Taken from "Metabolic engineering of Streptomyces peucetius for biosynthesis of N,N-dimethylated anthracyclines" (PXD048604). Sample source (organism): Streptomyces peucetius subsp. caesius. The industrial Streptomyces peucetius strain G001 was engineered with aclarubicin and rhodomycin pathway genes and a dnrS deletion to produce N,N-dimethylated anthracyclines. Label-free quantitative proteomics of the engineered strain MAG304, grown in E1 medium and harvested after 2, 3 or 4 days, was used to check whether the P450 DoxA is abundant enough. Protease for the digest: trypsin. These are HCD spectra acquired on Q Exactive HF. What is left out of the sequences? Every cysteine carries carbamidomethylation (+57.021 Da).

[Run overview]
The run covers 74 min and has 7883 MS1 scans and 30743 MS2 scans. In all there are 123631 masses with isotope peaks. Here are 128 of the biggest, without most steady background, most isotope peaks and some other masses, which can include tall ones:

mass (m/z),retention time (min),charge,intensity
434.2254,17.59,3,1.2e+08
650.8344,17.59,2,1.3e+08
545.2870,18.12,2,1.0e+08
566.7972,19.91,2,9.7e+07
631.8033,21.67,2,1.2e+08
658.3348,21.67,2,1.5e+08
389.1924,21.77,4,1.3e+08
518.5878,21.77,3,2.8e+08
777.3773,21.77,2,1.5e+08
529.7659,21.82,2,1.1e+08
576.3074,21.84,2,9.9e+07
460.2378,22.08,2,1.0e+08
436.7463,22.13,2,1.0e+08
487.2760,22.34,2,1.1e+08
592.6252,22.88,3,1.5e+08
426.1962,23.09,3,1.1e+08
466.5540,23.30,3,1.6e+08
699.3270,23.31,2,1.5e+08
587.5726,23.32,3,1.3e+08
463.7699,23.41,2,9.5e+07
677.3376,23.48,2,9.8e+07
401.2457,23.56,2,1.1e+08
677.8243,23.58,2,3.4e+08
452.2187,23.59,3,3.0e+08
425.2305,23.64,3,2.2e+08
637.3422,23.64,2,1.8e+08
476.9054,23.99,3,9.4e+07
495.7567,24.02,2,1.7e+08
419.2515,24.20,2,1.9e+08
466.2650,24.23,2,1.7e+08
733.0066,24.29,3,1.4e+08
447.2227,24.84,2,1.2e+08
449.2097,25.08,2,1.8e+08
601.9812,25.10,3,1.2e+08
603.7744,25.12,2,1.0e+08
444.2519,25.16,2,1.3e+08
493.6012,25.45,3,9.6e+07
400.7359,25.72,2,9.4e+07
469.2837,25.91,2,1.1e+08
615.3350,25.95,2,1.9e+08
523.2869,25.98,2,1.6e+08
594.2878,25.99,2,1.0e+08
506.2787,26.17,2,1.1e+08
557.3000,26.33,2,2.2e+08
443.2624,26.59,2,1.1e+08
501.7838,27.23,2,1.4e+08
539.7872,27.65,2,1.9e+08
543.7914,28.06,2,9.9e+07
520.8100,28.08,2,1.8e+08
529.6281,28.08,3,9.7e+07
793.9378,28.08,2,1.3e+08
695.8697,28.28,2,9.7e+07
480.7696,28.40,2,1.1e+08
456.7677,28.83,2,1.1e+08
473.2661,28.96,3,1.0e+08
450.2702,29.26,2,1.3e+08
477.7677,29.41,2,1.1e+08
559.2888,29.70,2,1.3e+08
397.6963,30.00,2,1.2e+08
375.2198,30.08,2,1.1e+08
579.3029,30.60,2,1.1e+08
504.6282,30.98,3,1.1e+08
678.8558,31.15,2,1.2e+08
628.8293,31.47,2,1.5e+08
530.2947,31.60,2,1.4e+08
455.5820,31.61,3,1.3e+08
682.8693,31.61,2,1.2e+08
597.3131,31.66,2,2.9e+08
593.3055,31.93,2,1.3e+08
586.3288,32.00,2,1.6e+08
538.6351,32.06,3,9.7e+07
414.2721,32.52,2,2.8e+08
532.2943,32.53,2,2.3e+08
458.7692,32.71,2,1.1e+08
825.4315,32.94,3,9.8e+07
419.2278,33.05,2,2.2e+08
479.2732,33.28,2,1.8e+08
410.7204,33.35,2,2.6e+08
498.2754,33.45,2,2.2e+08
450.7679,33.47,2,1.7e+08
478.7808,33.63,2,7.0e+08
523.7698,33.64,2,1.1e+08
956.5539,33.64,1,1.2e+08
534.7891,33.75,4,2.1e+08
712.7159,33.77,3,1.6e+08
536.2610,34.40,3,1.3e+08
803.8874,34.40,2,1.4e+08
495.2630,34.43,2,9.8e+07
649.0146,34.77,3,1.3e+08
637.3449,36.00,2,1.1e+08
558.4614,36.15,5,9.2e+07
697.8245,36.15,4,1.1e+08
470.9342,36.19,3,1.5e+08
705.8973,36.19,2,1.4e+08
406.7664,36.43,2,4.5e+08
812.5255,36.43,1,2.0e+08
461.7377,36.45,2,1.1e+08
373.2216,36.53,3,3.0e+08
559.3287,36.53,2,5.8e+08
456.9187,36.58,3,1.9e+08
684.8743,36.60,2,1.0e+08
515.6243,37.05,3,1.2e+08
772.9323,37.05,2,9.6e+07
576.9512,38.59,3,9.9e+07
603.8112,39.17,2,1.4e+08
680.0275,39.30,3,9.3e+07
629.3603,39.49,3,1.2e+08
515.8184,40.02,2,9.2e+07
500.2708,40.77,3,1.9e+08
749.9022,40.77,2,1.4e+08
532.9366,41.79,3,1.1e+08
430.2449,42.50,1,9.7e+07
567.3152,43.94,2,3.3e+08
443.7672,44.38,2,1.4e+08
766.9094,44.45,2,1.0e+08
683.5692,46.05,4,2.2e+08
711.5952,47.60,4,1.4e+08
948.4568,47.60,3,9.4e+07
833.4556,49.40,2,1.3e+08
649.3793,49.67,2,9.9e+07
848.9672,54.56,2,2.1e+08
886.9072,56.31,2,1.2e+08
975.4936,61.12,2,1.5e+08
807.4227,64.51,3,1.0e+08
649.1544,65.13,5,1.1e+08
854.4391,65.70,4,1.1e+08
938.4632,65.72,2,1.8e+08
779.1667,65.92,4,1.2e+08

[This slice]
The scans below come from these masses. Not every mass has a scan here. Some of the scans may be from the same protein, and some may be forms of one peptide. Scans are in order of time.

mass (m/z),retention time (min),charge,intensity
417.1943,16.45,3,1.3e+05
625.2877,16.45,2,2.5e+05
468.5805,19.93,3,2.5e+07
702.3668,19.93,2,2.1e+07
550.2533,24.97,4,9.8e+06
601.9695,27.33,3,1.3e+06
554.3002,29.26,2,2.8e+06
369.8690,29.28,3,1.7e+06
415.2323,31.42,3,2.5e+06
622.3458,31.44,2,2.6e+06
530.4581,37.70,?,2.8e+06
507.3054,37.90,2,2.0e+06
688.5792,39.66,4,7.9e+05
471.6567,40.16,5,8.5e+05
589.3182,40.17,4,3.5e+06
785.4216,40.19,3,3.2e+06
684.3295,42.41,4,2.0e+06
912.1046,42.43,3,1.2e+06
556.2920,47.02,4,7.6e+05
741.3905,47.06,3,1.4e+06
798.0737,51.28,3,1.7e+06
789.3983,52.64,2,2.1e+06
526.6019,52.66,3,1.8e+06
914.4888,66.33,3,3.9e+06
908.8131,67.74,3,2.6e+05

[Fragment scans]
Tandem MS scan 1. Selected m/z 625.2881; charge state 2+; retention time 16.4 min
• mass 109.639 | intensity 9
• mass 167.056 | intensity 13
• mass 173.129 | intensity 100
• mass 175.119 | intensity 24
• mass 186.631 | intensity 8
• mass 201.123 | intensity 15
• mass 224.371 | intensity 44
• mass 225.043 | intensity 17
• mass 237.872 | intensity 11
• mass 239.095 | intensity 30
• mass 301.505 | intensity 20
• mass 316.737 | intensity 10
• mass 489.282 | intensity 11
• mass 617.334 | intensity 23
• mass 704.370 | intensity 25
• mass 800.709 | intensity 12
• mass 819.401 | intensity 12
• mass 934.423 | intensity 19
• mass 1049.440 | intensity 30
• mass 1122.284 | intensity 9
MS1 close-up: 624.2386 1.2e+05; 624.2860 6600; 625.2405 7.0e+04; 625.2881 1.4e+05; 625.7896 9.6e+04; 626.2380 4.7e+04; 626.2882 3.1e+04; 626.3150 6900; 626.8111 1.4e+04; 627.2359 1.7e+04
Annotated peaks: 175.12 y1 +R | 489.28 y4 +AKD | 617.33 y6 +GA | 704.37 y7 +S | 819.40 y8 +D | 934.42 y9 +D | 1049.44 y10 +D | 201.12 b2 +SL | 173.13 a2
Interpretation: SLDDDSGAAKDR [99%]

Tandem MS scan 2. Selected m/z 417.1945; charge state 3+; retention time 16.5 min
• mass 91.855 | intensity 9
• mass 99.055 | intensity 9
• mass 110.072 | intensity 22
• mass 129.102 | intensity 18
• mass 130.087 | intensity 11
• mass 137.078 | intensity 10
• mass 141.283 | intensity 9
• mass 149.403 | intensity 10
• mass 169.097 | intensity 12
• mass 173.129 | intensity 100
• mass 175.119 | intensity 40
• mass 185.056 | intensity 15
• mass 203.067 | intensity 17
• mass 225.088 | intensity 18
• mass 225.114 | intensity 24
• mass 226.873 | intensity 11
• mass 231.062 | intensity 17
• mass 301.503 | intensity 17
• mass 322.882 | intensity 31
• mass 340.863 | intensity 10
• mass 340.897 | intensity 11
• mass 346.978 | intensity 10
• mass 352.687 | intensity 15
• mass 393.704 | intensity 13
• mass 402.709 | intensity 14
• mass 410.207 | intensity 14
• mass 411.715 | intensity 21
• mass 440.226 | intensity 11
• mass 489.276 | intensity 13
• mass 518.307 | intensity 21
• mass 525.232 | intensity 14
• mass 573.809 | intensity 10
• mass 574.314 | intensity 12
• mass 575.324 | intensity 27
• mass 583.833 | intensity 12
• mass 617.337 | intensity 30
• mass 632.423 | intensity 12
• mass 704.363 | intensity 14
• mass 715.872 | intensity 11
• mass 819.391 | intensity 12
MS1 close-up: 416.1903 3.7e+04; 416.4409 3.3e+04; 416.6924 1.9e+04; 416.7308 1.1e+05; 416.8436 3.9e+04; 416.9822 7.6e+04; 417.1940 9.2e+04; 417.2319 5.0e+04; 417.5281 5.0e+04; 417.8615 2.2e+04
Same neutral mass as scan 1, at another charge and at about the same time. Shared peaks include that scan's y1, y4, y6, y7 and y8.
Annotated peaks: 175.12 y1 +R | 489.28 y4 +AKD | 617.34 y6 +GA | 704.36 y7 +S | 352.69 y7++ | 819.39 y8 +D | 410.21 y8++ | 525.23 y10++ +DD | 173.13 a2
Interpretation: SLDDDSGAAKDR [99%]

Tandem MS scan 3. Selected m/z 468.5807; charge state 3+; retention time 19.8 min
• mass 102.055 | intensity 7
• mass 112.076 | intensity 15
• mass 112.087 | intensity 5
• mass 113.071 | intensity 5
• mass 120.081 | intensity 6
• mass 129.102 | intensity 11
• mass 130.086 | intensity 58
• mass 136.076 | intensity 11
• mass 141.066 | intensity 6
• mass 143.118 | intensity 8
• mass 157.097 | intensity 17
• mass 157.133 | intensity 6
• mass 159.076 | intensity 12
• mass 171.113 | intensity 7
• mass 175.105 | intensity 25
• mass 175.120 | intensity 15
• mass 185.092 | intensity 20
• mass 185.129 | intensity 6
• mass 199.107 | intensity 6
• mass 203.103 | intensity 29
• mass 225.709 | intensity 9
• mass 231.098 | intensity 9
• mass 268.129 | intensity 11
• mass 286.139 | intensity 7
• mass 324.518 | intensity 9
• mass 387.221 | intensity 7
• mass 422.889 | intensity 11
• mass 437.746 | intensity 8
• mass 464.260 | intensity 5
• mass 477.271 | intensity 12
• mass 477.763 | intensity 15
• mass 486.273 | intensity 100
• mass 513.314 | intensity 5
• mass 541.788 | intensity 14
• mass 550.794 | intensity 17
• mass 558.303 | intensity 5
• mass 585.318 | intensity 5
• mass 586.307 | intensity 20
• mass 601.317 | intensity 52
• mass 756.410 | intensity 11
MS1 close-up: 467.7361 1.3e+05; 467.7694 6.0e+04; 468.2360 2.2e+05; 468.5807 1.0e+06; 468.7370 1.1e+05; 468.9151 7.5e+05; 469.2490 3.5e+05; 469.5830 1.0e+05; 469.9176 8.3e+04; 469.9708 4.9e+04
Annotated peaks: 175.12 y1 +R | 387.22 y7++ | 437.75 y8++ +T | 486.27 y9++ +P | 550.79 y10++ +E | 601.32 y11++ +T | 203.10 b2 +TT | 585.32 y5-H2O | 586.31 y5-NH3 | 756.41 y7-NH3 | 477.27 y9-H2O++ | 477.76 y9-NH3++ | 541.79 y10-H2O++ | 185.09 b2-H2O | 286.14 b3-H2O | 175.11 a2 | 141.07 int. TG-H2O | 143.12 int. GI-CO | 159.08 int. TG | 171.11 int. GI | 199.11 int. PT | 231.10 int. TE | 102.06 imm(E) | 112.09 imm(R-NH3)
Interpretation: TTTEPTGISANRR [99%]

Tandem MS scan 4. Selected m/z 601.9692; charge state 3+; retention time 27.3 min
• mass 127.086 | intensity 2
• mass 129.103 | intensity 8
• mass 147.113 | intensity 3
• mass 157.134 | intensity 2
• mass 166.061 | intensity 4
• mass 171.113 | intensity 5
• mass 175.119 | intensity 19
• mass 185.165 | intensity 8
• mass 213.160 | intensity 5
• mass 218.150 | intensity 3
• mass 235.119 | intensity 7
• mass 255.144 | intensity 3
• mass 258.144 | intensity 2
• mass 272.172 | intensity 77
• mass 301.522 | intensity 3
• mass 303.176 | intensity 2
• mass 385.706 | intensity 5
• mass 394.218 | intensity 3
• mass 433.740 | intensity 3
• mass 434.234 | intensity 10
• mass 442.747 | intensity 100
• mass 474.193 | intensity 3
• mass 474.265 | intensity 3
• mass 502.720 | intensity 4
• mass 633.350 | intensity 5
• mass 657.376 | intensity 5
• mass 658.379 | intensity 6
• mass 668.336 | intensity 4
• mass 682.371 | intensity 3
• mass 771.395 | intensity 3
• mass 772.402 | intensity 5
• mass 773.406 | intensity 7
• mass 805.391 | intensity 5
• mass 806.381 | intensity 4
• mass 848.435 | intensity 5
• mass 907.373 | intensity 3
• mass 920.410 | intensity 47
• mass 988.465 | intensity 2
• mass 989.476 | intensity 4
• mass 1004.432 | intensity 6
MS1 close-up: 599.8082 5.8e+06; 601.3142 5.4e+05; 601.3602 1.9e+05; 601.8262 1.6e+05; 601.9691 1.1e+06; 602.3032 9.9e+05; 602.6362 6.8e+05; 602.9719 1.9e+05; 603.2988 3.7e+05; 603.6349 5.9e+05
Annotated peaks: 175.12 y1 +R | 394.22 y6++ | 442.75 y7++ +P | 805.39 b7 | 920.41 b8 +D | 633.35 y5-NH3 | 385.71 y6-NH3++ | 434.23 y7-NH3++ | 806.38 b14-H2O++ | 235.12 int. PH | 474.19 int. DRSD
Interpretation: FAIDRSDDPHYRGVR [80%]

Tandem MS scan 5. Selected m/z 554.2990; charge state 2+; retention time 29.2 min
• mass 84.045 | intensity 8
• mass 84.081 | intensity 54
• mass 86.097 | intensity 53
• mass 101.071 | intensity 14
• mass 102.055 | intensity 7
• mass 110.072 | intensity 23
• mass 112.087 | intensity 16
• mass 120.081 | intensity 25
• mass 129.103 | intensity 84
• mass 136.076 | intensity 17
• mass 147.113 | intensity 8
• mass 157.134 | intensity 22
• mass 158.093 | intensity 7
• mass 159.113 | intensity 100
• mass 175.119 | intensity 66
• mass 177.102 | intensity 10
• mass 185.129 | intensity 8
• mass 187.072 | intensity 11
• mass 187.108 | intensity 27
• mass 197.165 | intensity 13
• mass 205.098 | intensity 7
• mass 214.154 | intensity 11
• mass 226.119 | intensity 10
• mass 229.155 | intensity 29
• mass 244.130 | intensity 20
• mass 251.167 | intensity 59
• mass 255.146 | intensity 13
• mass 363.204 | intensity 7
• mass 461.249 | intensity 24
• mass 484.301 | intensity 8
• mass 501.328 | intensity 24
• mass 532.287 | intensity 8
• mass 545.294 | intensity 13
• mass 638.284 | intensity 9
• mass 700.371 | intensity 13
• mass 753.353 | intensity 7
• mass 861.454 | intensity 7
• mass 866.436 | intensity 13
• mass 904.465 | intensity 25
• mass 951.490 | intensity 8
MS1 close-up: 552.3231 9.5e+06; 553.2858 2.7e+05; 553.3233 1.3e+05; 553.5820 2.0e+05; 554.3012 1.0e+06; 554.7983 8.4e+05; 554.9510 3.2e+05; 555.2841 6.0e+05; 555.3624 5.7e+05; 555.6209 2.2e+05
Annotated peaks: 175.12 y1 +R | 501.33 y4 +GIR | 461.25 y8++ | 187.11 b2 +SV | 244.13 b3 +G | 158.09 y1-NH3 | 484.30 y4-NH3 | 700.37 y6-NH3 | 904.47 y8-NH3 | 226.12 b3-H2O | 159.11 a2 | 545.29 p-H2O++ | 177.10 int. GF-CO | 205.10 int. GF | 86.10 imm(L/I) | 112.09 imm(R-NH3) | 120.08 imm(F)
Interpretation: SVGFTDGIRR [90%]

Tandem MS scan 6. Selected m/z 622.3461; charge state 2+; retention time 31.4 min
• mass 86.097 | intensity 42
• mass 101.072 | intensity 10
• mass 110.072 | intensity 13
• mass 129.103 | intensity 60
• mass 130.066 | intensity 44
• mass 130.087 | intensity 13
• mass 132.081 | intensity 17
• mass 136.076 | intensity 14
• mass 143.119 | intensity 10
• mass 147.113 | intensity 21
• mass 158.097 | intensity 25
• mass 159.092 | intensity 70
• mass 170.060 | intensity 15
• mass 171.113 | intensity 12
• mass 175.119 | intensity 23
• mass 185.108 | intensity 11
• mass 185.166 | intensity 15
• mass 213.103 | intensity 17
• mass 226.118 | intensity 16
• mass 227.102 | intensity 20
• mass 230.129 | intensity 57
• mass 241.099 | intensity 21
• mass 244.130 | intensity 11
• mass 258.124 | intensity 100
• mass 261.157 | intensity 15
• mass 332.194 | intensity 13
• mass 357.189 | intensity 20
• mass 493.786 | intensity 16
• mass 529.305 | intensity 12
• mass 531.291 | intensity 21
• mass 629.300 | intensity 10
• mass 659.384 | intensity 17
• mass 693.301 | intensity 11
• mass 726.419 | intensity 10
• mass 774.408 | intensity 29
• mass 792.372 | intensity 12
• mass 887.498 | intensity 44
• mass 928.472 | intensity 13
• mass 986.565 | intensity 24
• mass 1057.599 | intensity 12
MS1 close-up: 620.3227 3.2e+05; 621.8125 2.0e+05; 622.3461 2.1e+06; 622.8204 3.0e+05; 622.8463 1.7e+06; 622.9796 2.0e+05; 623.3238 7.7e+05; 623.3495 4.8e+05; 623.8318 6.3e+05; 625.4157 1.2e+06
Annotated peaks: 147.11 y1 +K | 261.16 y2 +N | 332.19 y3 +A | 531.29 y5 +AQ | 659.38 y6 +K | 774.41 y7 +D | 887.50 y8 +L | 986.57 y9 +V | 493.79 y9++ | 1057.60 y10 +A | 529.31 y10++ | 258.12 b2 +WA | 357.19 b3 +V | 129.10 y1-H2O | 130.09 y1-NH3 | 244.13 y2-NH3 | 230.13 a2 | 143.12 int. AV-CO | 171.11 int. AV | 86.10 imm(L/I) | 101.07 imm(Q) | 159.09 imm(W)
Interpretation: WAVLDKAQANK [99%]

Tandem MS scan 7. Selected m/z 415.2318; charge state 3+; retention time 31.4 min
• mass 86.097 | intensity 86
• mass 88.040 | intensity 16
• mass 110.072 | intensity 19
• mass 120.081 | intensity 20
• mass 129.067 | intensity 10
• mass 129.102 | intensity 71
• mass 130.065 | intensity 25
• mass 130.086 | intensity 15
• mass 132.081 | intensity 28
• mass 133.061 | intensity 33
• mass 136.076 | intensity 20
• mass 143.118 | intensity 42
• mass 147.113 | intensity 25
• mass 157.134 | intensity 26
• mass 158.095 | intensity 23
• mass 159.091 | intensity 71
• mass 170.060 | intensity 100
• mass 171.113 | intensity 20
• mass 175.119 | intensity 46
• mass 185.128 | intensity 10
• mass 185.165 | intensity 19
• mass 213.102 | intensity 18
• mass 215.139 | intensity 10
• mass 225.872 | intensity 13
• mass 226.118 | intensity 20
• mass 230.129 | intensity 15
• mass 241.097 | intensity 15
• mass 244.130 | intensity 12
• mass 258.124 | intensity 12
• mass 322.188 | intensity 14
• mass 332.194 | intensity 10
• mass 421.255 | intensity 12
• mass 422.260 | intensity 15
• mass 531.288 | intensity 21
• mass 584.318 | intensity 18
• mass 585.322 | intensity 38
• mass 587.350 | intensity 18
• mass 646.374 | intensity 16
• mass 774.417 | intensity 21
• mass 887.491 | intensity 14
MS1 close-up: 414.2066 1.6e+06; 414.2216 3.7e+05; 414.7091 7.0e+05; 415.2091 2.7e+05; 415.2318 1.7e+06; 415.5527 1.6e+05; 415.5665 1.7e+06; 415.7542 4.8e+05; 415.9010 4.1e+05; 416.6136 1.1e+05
Same neutral mass as scan 6, at another charge and at about the same time. The peaks in common include that scan's b2, y1, y3, y5, y7 and y8.
Annotated peaks: 147.11 y1 +K | 332.19 y3 +AN | 531.29 y5 +AQ | 774.42 y7 +DK | 887.49 y8 +L | 258.12 b2 +WA | 129.10 y1-H2O | 130.09 y1-NH3 | 244.13 y2-NH3 | 230.13 a2 | 86.10 imm(L/I) | 88.04 imm(D) | 159.09 imm(W)
Interpretation: WAVLDKAQANK [99%]

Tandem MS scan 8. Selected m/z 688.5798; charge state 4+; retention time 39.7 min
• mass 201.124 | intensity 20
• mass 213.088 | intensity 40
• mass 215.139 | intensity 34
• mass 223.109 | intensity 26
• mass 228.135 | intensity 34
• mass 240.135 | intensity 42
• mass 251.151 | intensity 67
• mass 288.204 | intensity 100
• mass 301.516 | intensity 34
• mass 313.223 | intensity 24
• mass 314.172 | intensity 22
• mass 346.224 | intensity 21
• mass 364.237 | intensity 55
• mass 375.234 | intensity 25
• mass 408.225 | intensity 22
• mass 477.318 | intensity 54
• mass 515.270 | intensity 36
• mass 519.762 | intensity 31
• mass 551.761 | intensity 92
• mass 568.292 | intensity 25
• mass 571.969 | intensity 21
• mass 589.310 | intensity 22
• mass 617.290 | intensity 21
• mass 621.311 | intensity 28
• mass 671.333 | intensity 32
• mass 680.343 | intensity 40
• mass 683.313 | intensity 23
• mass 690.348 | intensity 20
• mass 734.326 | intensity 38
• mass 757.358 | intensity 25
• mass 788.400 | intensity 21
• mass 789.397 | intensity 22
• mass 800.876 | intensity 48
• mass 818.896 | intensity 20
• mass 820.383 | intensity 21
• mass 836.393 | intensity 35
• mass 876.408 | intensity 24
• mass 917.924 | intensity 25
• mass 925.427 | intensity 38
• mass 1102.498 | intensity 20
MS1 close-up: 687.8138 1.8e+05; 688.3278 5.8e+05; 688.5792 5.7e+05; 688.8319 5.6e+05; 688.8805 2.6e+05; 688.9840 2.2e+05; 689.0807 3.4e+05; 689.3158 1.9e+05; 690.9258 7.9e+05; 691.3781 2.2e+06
Annotated peaks: 568.29 y4 | 683.31 y5 +D | 820.38 y6 +H | 1102.50 y9 +PAN | 551.76 y9++ | 734.33 y12++ +SYD | 876.41 y15++ +GNI | 228.14 b3 +IGG | 917.92 y16-H2O++ | 519.76 b11-H2O++
Interpretation: IGGIEKQDGTGNISYDPANHDFM[Oxidation]VR at M+1 [90%]

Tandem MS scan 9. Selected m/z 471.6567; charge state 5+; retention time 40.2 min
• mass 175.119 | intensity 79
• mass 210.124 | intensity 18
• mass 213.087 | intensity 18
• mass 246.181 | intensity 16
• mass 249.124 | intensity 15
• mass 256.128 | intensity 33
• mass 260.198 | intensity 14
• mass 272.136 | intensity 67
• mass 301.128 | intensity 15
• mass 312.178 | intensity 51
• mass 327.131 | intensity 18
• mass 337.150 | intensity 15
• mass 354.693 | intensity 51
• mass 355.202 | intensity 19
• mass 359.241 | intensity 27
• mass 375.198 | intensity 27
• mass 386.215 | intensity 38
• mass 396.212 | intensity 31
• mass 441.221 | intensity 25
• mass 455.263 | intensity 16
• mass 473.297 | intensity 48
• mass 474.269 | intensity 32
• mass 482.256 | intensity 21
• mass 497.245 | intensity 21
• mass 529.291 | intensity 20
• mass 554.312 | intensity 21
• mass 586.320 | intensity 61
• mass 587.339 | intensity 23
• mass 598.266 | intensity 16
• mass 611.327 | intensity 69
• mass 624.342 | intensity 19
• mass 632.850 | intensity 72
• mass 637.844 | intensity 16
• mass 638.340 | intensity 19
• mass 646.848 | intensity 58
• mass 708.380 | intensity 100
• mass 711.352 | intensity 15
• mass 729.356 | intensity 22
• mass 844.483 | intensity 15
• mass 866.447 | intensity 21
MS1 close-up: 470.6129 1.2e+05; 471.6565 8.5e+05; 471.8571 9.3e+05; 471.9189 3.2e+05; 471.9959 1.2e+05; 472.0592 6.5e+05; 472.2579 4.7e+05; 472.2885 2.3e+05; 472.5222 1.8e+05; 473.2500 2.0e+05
Annotated peaks: 175.12 y1 +R | 312.18 y2 +H | 441.22 y3 +E | 611.33 y5 +GL | 708.38 y6 +P | 354.69 y6++ | 866.45 y8 +GT | 482.26 y9++ +P | 586.32 y16+++ | 272.14 b2 +RD | 497.25 b4 +PQ | 249.12 b4++ | 646.85 b11++ | 396.21 y7-H2O++ | 637.84 b11-H2O++ | 638.34 b11-NH3++ | 213.09 int. DP | 256.13 int. PGT
Interpretation: RDPQTLARPWAVPGTPGLEHR [99%]

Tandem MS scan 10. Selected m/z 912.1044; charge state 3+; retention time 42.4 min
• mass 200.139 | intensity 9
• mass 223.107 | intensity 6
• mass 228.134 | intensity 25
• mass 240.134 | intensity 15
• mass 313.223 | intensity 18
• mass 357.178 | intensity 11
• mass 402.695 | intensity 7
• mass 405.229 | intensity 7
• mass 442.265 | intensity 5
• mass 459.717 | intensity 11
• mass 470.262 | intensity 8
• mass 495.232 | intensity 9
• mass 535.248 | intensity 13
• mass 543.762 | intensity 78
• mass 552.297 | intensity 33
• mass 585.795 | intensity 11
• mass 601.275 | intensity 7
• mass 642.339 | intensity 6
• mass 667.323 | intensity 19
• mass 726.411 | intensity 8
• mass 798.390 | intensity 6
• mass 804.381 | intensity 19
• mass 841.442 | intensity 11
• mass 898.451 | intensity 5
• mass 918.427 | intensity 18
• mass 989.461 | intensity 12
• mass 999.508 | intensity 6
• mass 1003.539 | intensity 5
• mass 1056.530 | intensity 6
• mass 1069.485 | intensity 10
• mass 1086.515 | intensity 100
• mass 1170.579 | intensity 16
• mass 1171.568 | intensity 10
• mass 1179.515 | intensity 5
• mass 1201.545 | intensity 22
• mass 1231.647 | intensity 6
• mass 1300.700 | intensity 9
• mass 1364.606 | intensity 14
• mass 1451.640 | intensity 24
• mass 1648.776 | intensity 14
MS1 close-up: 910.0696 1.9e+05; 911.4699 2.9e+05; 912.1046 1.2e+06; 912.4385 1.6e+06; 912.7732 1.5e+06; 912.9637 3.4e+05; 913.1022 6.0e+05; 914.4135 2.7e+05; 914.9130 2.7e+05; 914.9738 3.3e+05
Annotated peaks: 405.23 y3 +MVR | 552.30 y4 +F | 667.32 y5 +D | 804.38 y6 +H | 402.70 y6++ | 918.43 y7 +N | 459.72 y7++ | 989.46 y8 +A | 495.23 y8++ | 1086.52 y9 +P | 543.76 y9++ | 1201.55 y10 +D | 601.28 y10++ | 1364.61 y11 +Y | 1451.64 y12 +S | 228.13 b3 +IGG | 470.26 b5 +IE | 726.41 b7 +KQ | 841.44 b8 +D | 999.51 b10 +GT | 1056.53 b11 +G | 1170.58 b12 +N | 585.80 b12++ | 642.34 b13++ +I | 1648.78 b16 +SYD | 1069.49 y9-NH3 | 535.25 y9-NH3++ | 200.14 a3 | 442.27 a5 | 357.18 int. GGIE
Interpretation: IGGIEKQDGTGNISYDPANHDFMVR [99%]

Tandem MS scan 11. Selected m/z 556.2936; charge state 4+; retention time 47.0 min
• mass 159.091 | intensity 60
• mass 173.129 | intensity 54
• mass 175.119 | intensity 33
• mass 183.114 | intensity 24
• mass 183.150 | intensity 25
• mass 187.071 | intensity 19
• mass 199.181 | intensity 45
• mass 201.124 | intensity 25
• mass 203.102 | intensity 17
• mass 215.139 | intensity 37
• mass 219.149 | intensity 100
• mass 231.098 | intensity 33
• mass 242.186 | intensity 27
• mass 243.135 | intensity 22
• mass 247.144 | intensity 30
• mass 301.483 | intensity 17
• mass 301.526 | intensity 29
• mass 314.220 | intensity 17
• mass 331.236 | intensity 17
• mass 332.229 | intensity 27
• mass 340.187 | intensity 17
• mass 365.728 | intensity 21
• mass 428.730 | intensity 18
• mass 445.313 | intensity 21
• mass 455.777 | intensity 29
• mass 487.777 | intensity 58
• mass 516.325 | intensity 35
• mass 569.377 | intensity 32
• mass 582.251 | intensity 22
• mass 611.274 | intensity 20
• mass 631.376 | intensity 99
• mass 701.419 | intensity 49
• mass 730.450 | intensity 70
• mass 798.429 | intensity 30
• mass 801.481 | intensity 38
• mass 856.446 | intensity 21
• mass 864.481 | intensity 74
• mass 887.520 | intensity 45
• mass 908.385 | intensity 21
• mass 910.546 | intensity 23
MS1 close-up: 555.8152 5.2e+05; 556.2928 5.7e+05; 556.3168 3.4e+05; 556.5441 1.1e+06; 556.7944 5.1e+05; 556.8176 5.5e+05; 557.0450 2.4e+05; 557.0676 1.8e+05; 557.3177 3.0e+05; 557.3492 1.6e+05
Annotated peaks: 332.23 y3 +KGK | 445.31 y4 +L | 631.38 y6 +GE | 730.45 y7 +V | 365.73 y7++ | 801.48 y8 +A | 201.12 b2 +VT | 314.22 y3-H2O | 183.11 b2-H2O | 173.13 a2 | 159.09 imm(W)
Interpretation: VTELAPHSEAWEAAVGELKGK [90%]

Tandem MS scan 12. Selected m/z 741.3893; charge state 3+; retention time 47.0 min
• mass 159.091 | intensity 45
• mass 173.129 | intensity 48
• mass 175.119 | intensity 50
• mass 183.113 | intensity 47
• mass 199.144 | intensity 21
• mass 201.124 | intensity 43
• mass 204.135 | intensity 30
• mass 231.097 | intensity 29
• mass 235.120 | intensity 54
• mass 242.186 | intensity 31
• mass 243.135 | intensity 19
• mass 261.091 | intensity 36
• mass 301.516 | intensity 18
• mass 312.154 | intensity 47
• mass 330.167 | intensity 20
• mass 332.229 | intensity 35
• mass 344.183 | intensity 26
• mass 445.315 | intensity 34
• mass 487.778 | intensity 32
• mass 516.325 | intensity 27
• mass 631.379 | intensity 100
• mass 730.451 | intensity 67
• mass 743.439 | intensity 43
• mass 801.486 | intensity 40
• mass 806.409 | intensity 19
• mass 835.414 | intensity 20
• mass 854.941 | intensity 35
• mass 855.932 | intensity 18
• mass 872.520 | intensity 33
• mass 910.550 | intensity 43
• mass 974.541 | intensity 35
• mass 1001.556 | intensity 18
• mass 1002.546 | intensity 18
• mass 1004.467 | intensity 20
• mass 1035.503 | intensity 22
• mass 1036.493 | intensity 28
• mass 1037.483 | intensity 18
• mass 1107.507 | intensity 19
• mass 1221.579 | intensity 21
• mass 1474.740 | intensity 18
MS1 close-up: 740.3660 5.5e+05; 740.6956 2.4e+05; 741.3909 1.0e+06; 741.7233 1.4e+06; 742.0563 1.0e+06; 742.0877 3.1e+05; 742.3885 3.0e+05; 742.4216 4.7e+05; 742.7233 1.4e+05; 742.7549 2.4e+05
Same neutral mass as scan 11, at another charge and at about the same time. The peaks in common include scan 11's b2, y3, y4, y6, y7 and y8.
Annotated peaks: 204.14 y2 +GK | 332.23 y3 +K | 445.32 y4 +L | 631.38 y6 +GE | 730.45 y7 +V | 801.49 y8 +A | 872.52 y9 +A | 1001.56 y10 +E | 1474.74 y14 | 806.41 y15++ +H | 854.94 y16++ +P | 201.12 b2 +VT | 330.17 b3 +E | 1035.50 b10 | 1221.58 b11 +W | 183.11 b2-H2O | 312.15 b3-H2O | 173.13 a2 | 231.10 int. TE | 235.12 int. PH | 242.19 int. LK | 243.14 int. EL | 344.18 int. TEL | 159.09 imm(W)
Interpretation: VTELAPHSEAWEAAVGELKGK [99%]

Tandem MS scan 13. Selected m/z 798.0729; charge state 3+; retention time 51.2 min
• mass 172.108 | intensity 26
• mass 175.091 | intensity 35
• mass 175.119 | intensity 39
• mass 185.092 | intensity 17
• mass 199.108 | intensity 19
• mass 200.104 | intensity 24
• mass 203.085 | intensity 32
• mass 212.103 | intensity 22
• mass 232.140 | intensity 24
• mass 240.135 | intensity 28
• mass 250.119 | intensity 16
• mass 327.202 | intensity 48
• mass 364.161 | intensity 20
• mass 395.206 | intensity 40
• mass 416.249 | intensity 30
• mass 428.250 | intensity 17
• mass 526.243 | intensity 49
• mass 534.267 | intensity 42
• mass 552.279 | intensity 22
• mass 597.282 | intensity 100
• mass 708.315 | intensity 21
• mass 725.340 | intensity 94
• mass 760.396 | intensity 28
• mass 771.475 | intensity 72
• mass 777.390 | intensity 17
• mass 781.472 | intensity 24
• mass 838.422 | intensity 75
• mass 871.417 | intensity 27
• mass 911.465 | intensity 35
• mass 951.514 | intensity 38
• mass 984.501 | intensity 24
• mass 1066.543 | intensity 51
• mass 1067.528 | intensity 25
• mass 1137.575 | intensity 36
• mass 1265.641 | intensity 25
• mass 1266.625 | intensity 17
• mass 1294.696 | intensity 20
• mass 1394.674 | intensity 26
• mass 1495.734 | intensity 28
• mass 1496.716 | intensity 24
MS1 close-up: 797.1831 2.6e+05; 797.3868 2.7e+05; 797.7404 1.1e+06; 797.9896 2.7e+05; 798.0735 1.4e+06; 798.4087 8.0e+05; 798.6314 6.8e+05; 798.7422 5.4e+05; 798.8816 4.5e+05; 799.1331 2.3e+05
Annotated peaks: 175.12 y1 +R | 232.14 y2 +G | 395.21 y3 +Y | 526.24 y4 +M | 597.28 y5 +A | 725.34 y6 +Q | 838.42 y7 +L | 951.51 y8 +L | 1066.54 y9 +D | 1137.58 y10 +A | 1265.64 y11 +Q | 1394.67 y12 +E | 1495.73 y13 +T | 911.47 y16++ +PTK | 212.10 b3 +GGP | 777.39 b16++ | 708.32 y6-NH3 | 552.28 b7-H2O | 172.11 int. QA-CO | 175.09 int. AM-CO | 185.09 int. PS | 199.11 int. PT | 200.10 int. QA | 203.09 int. AM | 327.20 int. PTK | 428.25 int. PTKT
Interpretation: GGPSTGLPTKTEQADLLQAMYGR at M+1 [99%]

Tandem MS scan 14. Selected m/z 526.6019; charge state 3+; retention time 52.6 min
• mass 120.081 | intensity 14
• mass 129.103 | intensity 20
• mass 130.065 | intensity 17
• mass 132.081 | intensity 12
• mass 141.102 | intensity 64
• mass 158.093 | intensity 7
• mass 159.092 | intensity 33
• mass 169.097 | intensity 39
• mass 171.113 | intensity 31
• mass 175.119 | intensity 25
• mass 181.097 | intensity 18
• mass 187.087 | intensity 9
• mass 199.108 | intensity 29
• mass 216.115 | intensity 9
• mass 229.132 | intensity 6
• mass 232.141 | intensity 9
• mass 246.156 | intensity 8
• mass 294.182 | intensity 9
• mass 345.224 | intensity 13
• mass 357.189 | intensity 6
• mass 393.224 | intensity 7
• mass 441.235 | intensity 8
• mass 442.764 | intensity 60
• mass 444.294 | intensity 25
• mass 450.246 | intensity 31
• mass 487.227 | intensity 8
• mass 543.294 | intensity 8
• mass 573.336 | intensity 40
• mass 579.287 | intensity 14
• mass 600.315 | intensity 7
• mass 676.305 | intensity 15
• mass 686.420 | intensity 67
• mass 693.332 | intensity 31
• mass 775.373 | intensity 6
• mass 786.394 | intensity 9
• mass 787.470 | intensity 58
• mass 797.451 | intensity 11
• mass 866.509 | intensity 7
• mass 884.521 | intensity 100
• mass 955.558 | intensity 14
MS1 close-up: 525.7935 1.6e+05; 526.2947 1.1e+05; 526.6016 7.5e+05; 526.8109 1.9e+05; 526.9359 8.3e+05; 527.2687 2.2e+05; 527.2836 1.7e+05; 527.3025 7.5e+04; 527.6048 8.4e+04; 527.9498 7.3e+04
Annotated peaks: 175.12 y1 +R | 246.16 y2 +A | 393.22 y3 +F | 450.25 y4 +G | 579.29 y5 +E | 693.33 y6 +N | 487.23 b4 | 600.32 b5 +I | 786.39 b6 +W | 158.09 y1-NH3 | 229.13 y2-NH3 | 676.31 y6-NH3 | 775.37 y7-NH3 | 216.12 a2 | 543.29 int. WKDI | 120.08 imm(F) | 159.09 imm(W)
Interpretation: GWKDIWVNEGFAR [99%]

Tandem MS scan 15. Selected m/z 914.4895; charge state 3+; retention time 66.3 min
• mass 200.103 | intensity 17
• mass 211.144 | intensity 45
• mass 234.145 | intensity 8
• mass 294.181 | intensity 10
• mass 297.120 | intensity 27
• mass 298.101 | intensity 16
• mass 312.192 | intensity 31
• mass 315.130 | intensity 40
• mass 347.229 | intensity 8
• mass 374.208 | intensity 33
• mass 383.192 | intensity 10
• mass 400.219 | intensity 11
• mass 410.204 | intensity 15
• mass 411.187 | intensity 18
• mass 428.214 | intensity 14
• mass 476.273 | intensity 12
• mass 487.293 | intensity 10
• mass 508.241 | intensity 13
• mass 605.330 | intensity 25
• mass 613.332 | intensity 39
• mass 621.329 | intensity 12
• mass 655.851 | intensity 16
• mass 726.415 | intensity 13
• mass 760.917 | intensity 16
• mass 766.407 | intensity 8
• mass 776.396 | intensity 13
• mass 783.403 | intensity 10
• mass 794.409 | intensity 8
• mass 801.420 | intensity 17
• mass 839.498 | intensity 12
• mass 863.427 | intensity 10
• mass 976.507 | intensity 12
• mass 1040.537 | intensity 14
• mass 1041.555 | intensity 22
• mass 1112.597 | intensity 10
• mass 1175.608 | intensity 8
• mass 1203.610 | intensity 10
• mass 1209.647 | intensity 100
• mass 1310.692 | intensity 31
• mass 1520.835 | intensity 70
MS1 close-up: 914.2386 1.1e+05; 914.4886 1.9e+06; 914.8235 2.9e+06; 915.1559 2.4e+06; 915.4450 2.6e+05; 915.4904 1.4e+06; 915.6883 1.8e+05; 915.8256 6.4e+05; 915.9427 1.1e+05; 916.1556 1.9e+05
Annotated peaks: 234.15 y2 +SK | 347.23 y3 +L | 476.27 y4 +E | 613.33 y5 +H | 726.42 y6 +L | 839.50 y7 +I | 1041.56 y9 +SD | 1112.60 y10 +A | 1209.65 y11 +P | 605.33 y11++ | 1310.69 y12 +T | 655.85 y12++ | 1520.84 y14 +PI | 760.92 y14++ | 200.10 b2 +QA | 315.13 b3 +D | 428.21 b4 +L | 801.42 b7 +PLY | 297.12 b3-H2O | 298.10 b3-NH3 | 410.20 b4-H2O | 411.19 b4-NH3 | 508.24 b5-NH3 | 621.33 b6-NH3 | 783.40 b7-H2O | 1040.54 b10-H2O | 1203.61 b11-H2O | 400.22 a4 | 211.14 int. LP | 294.18 int. PIT-H2O | 312.19 int. PIT | 374.21 int. PLY | 487.29 int. LPLY
Interpretation: QADLPLYLGSYPITPASDILHELSK [99%]

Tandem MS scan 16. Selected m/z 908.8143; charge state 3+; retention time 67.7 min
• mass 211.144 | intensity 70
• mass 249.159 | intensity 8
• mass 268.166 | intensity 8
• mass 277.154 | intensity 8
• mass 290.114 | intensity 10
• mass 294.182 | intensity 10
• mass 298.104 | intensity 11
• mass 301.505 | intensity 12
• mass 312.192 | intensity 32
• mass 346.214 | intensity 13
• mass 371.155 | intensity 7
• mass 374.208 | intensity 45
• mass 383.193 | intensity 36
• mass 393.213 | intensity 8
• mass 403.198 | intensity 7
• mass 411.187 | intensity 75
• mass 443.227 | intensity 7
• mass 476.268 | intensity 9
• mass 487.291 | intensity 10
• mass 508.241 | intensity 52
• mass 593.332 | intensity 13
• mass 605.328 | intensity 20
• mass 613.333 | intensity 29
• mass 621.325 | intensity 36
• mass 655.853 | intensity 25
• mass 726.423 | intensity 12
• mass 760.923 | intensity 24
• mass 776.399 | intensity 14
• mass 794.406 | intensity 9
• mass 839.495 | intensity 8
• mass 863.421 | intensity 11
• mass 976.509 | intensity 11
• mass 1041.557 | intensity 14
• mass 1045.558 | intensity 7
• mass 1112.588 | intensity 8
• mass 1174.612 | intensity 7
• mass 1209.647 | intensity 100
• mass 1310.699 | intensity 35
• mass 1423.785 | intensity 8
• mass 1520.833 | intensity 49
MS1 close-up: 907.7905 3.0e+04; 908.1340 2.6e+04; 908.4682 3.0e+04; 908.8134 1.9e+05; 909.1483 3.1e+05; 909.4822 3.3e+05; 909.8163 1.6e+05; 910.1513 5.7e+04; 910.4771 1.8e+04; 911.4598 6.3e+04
Compared with scan 15, this peptide measures about 17.03 Da lighter. Shared peaks include that scan's y9, y10, y11, y11++, y12, y12++, y14 and y14++. Shifted by that mass: scan 15's b3 to 298.10, b4 to 411.19.
Annotated peaks: 476.27 y4 | 613.33 y5 +H | 726.42 y6 +L | 839.50 y7 +I | 1041.56 y9 +SD | 1112.59 y10 +A | 1209.65 y11 +P | 605.33 y11++ | 1310.70 y12 +T | 655.85 y12++ | 1423.79 y13 +I | 1520.83 y14 +P | 760.92 y14++ | 298.10 b3 +[Gln->pyro-Glu]-QAD | 411.19 b4 +L | 508.24 b5 +P | 621.33 b6 +L | 383.19 a4 | 593.33 a6 | 211.14 int. LP | 249.16 int. LY-CO | 277.15 int. LY | 294.18 int. PIT-H2O | 312.19 int. PIT | 371.16 int. PASD | 374.21 int. PLY | 487.29 int. LPLY
Interpretation: [Gln->pyro-Glu]-QADLPLYLGSYPITPASDILHELSK [99%]

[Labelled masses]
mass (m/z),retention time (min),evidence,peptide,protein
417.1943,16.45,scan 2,SLDDDSGAAKDR,-
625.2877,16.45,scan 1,SLDDDSGAAKDR,-
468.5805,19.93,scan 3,TTTEPTGISANRR,-
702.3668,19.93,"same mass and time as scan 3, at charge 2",TTTEPTGISANRR,-
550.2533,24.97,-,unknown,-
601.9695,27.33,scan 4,FAIDRSDDPHYRGVR (uncertain),-
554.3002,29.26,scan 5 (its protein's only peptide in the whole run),SVGFTDGIRR,MsnO8 family LLM class oxidoreductase (A0ABY6IG11) (rests on one peptide)
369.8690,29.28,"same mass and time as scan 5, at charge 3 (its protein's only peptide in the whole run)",SVGFTDGIRR,MsnO8 family LLM class oxidoreductase (A0ABY6IG11) (rests on one peptide)
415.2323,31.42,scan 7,WAVLDKAQANK,-
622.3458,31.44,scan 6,WAVLDKAQANK,-
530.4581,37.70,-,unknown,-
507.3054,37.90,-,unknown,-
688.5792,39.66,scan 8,IGGIEKQDGTGNISYDPANHDFM[Oxidation]VR at M+1,2-oxoacid:acceptor oxidoreductase subunit alpha (A0ABY6I9T6)
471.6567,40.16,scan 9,RDPQTLARPWAVPGTPGLEHR,2-oxoacid:acceptor oxidoreductase subunit alpha (A0ABY6I9T6)
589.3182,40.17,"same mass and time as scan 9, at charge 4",RDPQTLARPWAVPGTPGLEHR,2-oxoacid:acceptor oxidoreductase subunit alpha (A0ABY6I9T6)
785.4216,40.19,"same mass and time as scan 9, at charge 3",RDPQTLARPWAVPGTPGLEHR,2-oxoacid:acceptor oxidoreductase subunit alpha (A0ABY6I9T6)
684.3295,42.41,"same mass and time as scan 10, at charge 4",IGGIEKQDGTGNISYDPANHDFMVR,2-oxoacid:acceptor oxidoreductase subunit alpha (A0ABY6I9T6)
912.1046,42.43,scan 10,IGGIEKQDGTGNISYDPANHDFMVR,2-oxoacid:acceptor oxidoreductase subunit alpha (A0ABY6I9T6)
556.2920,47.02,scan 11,VTELAPHSEAWEAAVGELKGK,-
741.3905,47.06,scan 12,VTELAPHSEAWEAAVGELKGK,-
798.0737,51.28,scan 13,GGPSTGLPTKTEQADLLQAMYGR at M+1,2-oxoacid:acceptor oxidoreductase subunit alpha (A0ABY6I9T6)
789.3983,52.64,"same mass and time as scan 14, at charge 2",GWKDIWVNEGFAR,Aminopeptidase N (A0ABY6IFI5)
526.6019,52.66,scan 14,GWKDIWVNEGFAR,Aminopeptidase N (A0ABY6IFI5)
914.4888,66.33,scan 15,QADLPLYLGSYPITPASDILHELSK,2-oxoacid:acceptor oxidoreductase subunit alpha (A0ABY6I9T6)
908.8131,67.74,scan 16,[Gln->pyro-Glu]-QADLPLYLGSYPITPASDILHELSK,2-oxoacid:acceptor oxidoreductase subunit alpha (A0ABY6I9T6)

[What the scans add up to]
- Scans 8, 9, 10, 13, 15 and 16: 4 peptides of 2-oxoacid:acceptor oxidoreductase subunit alpha (OGH68_21405, A0ABY6I9T6). These scans cover residues 284-308, 373-395 and 480-525 of its 648 residues.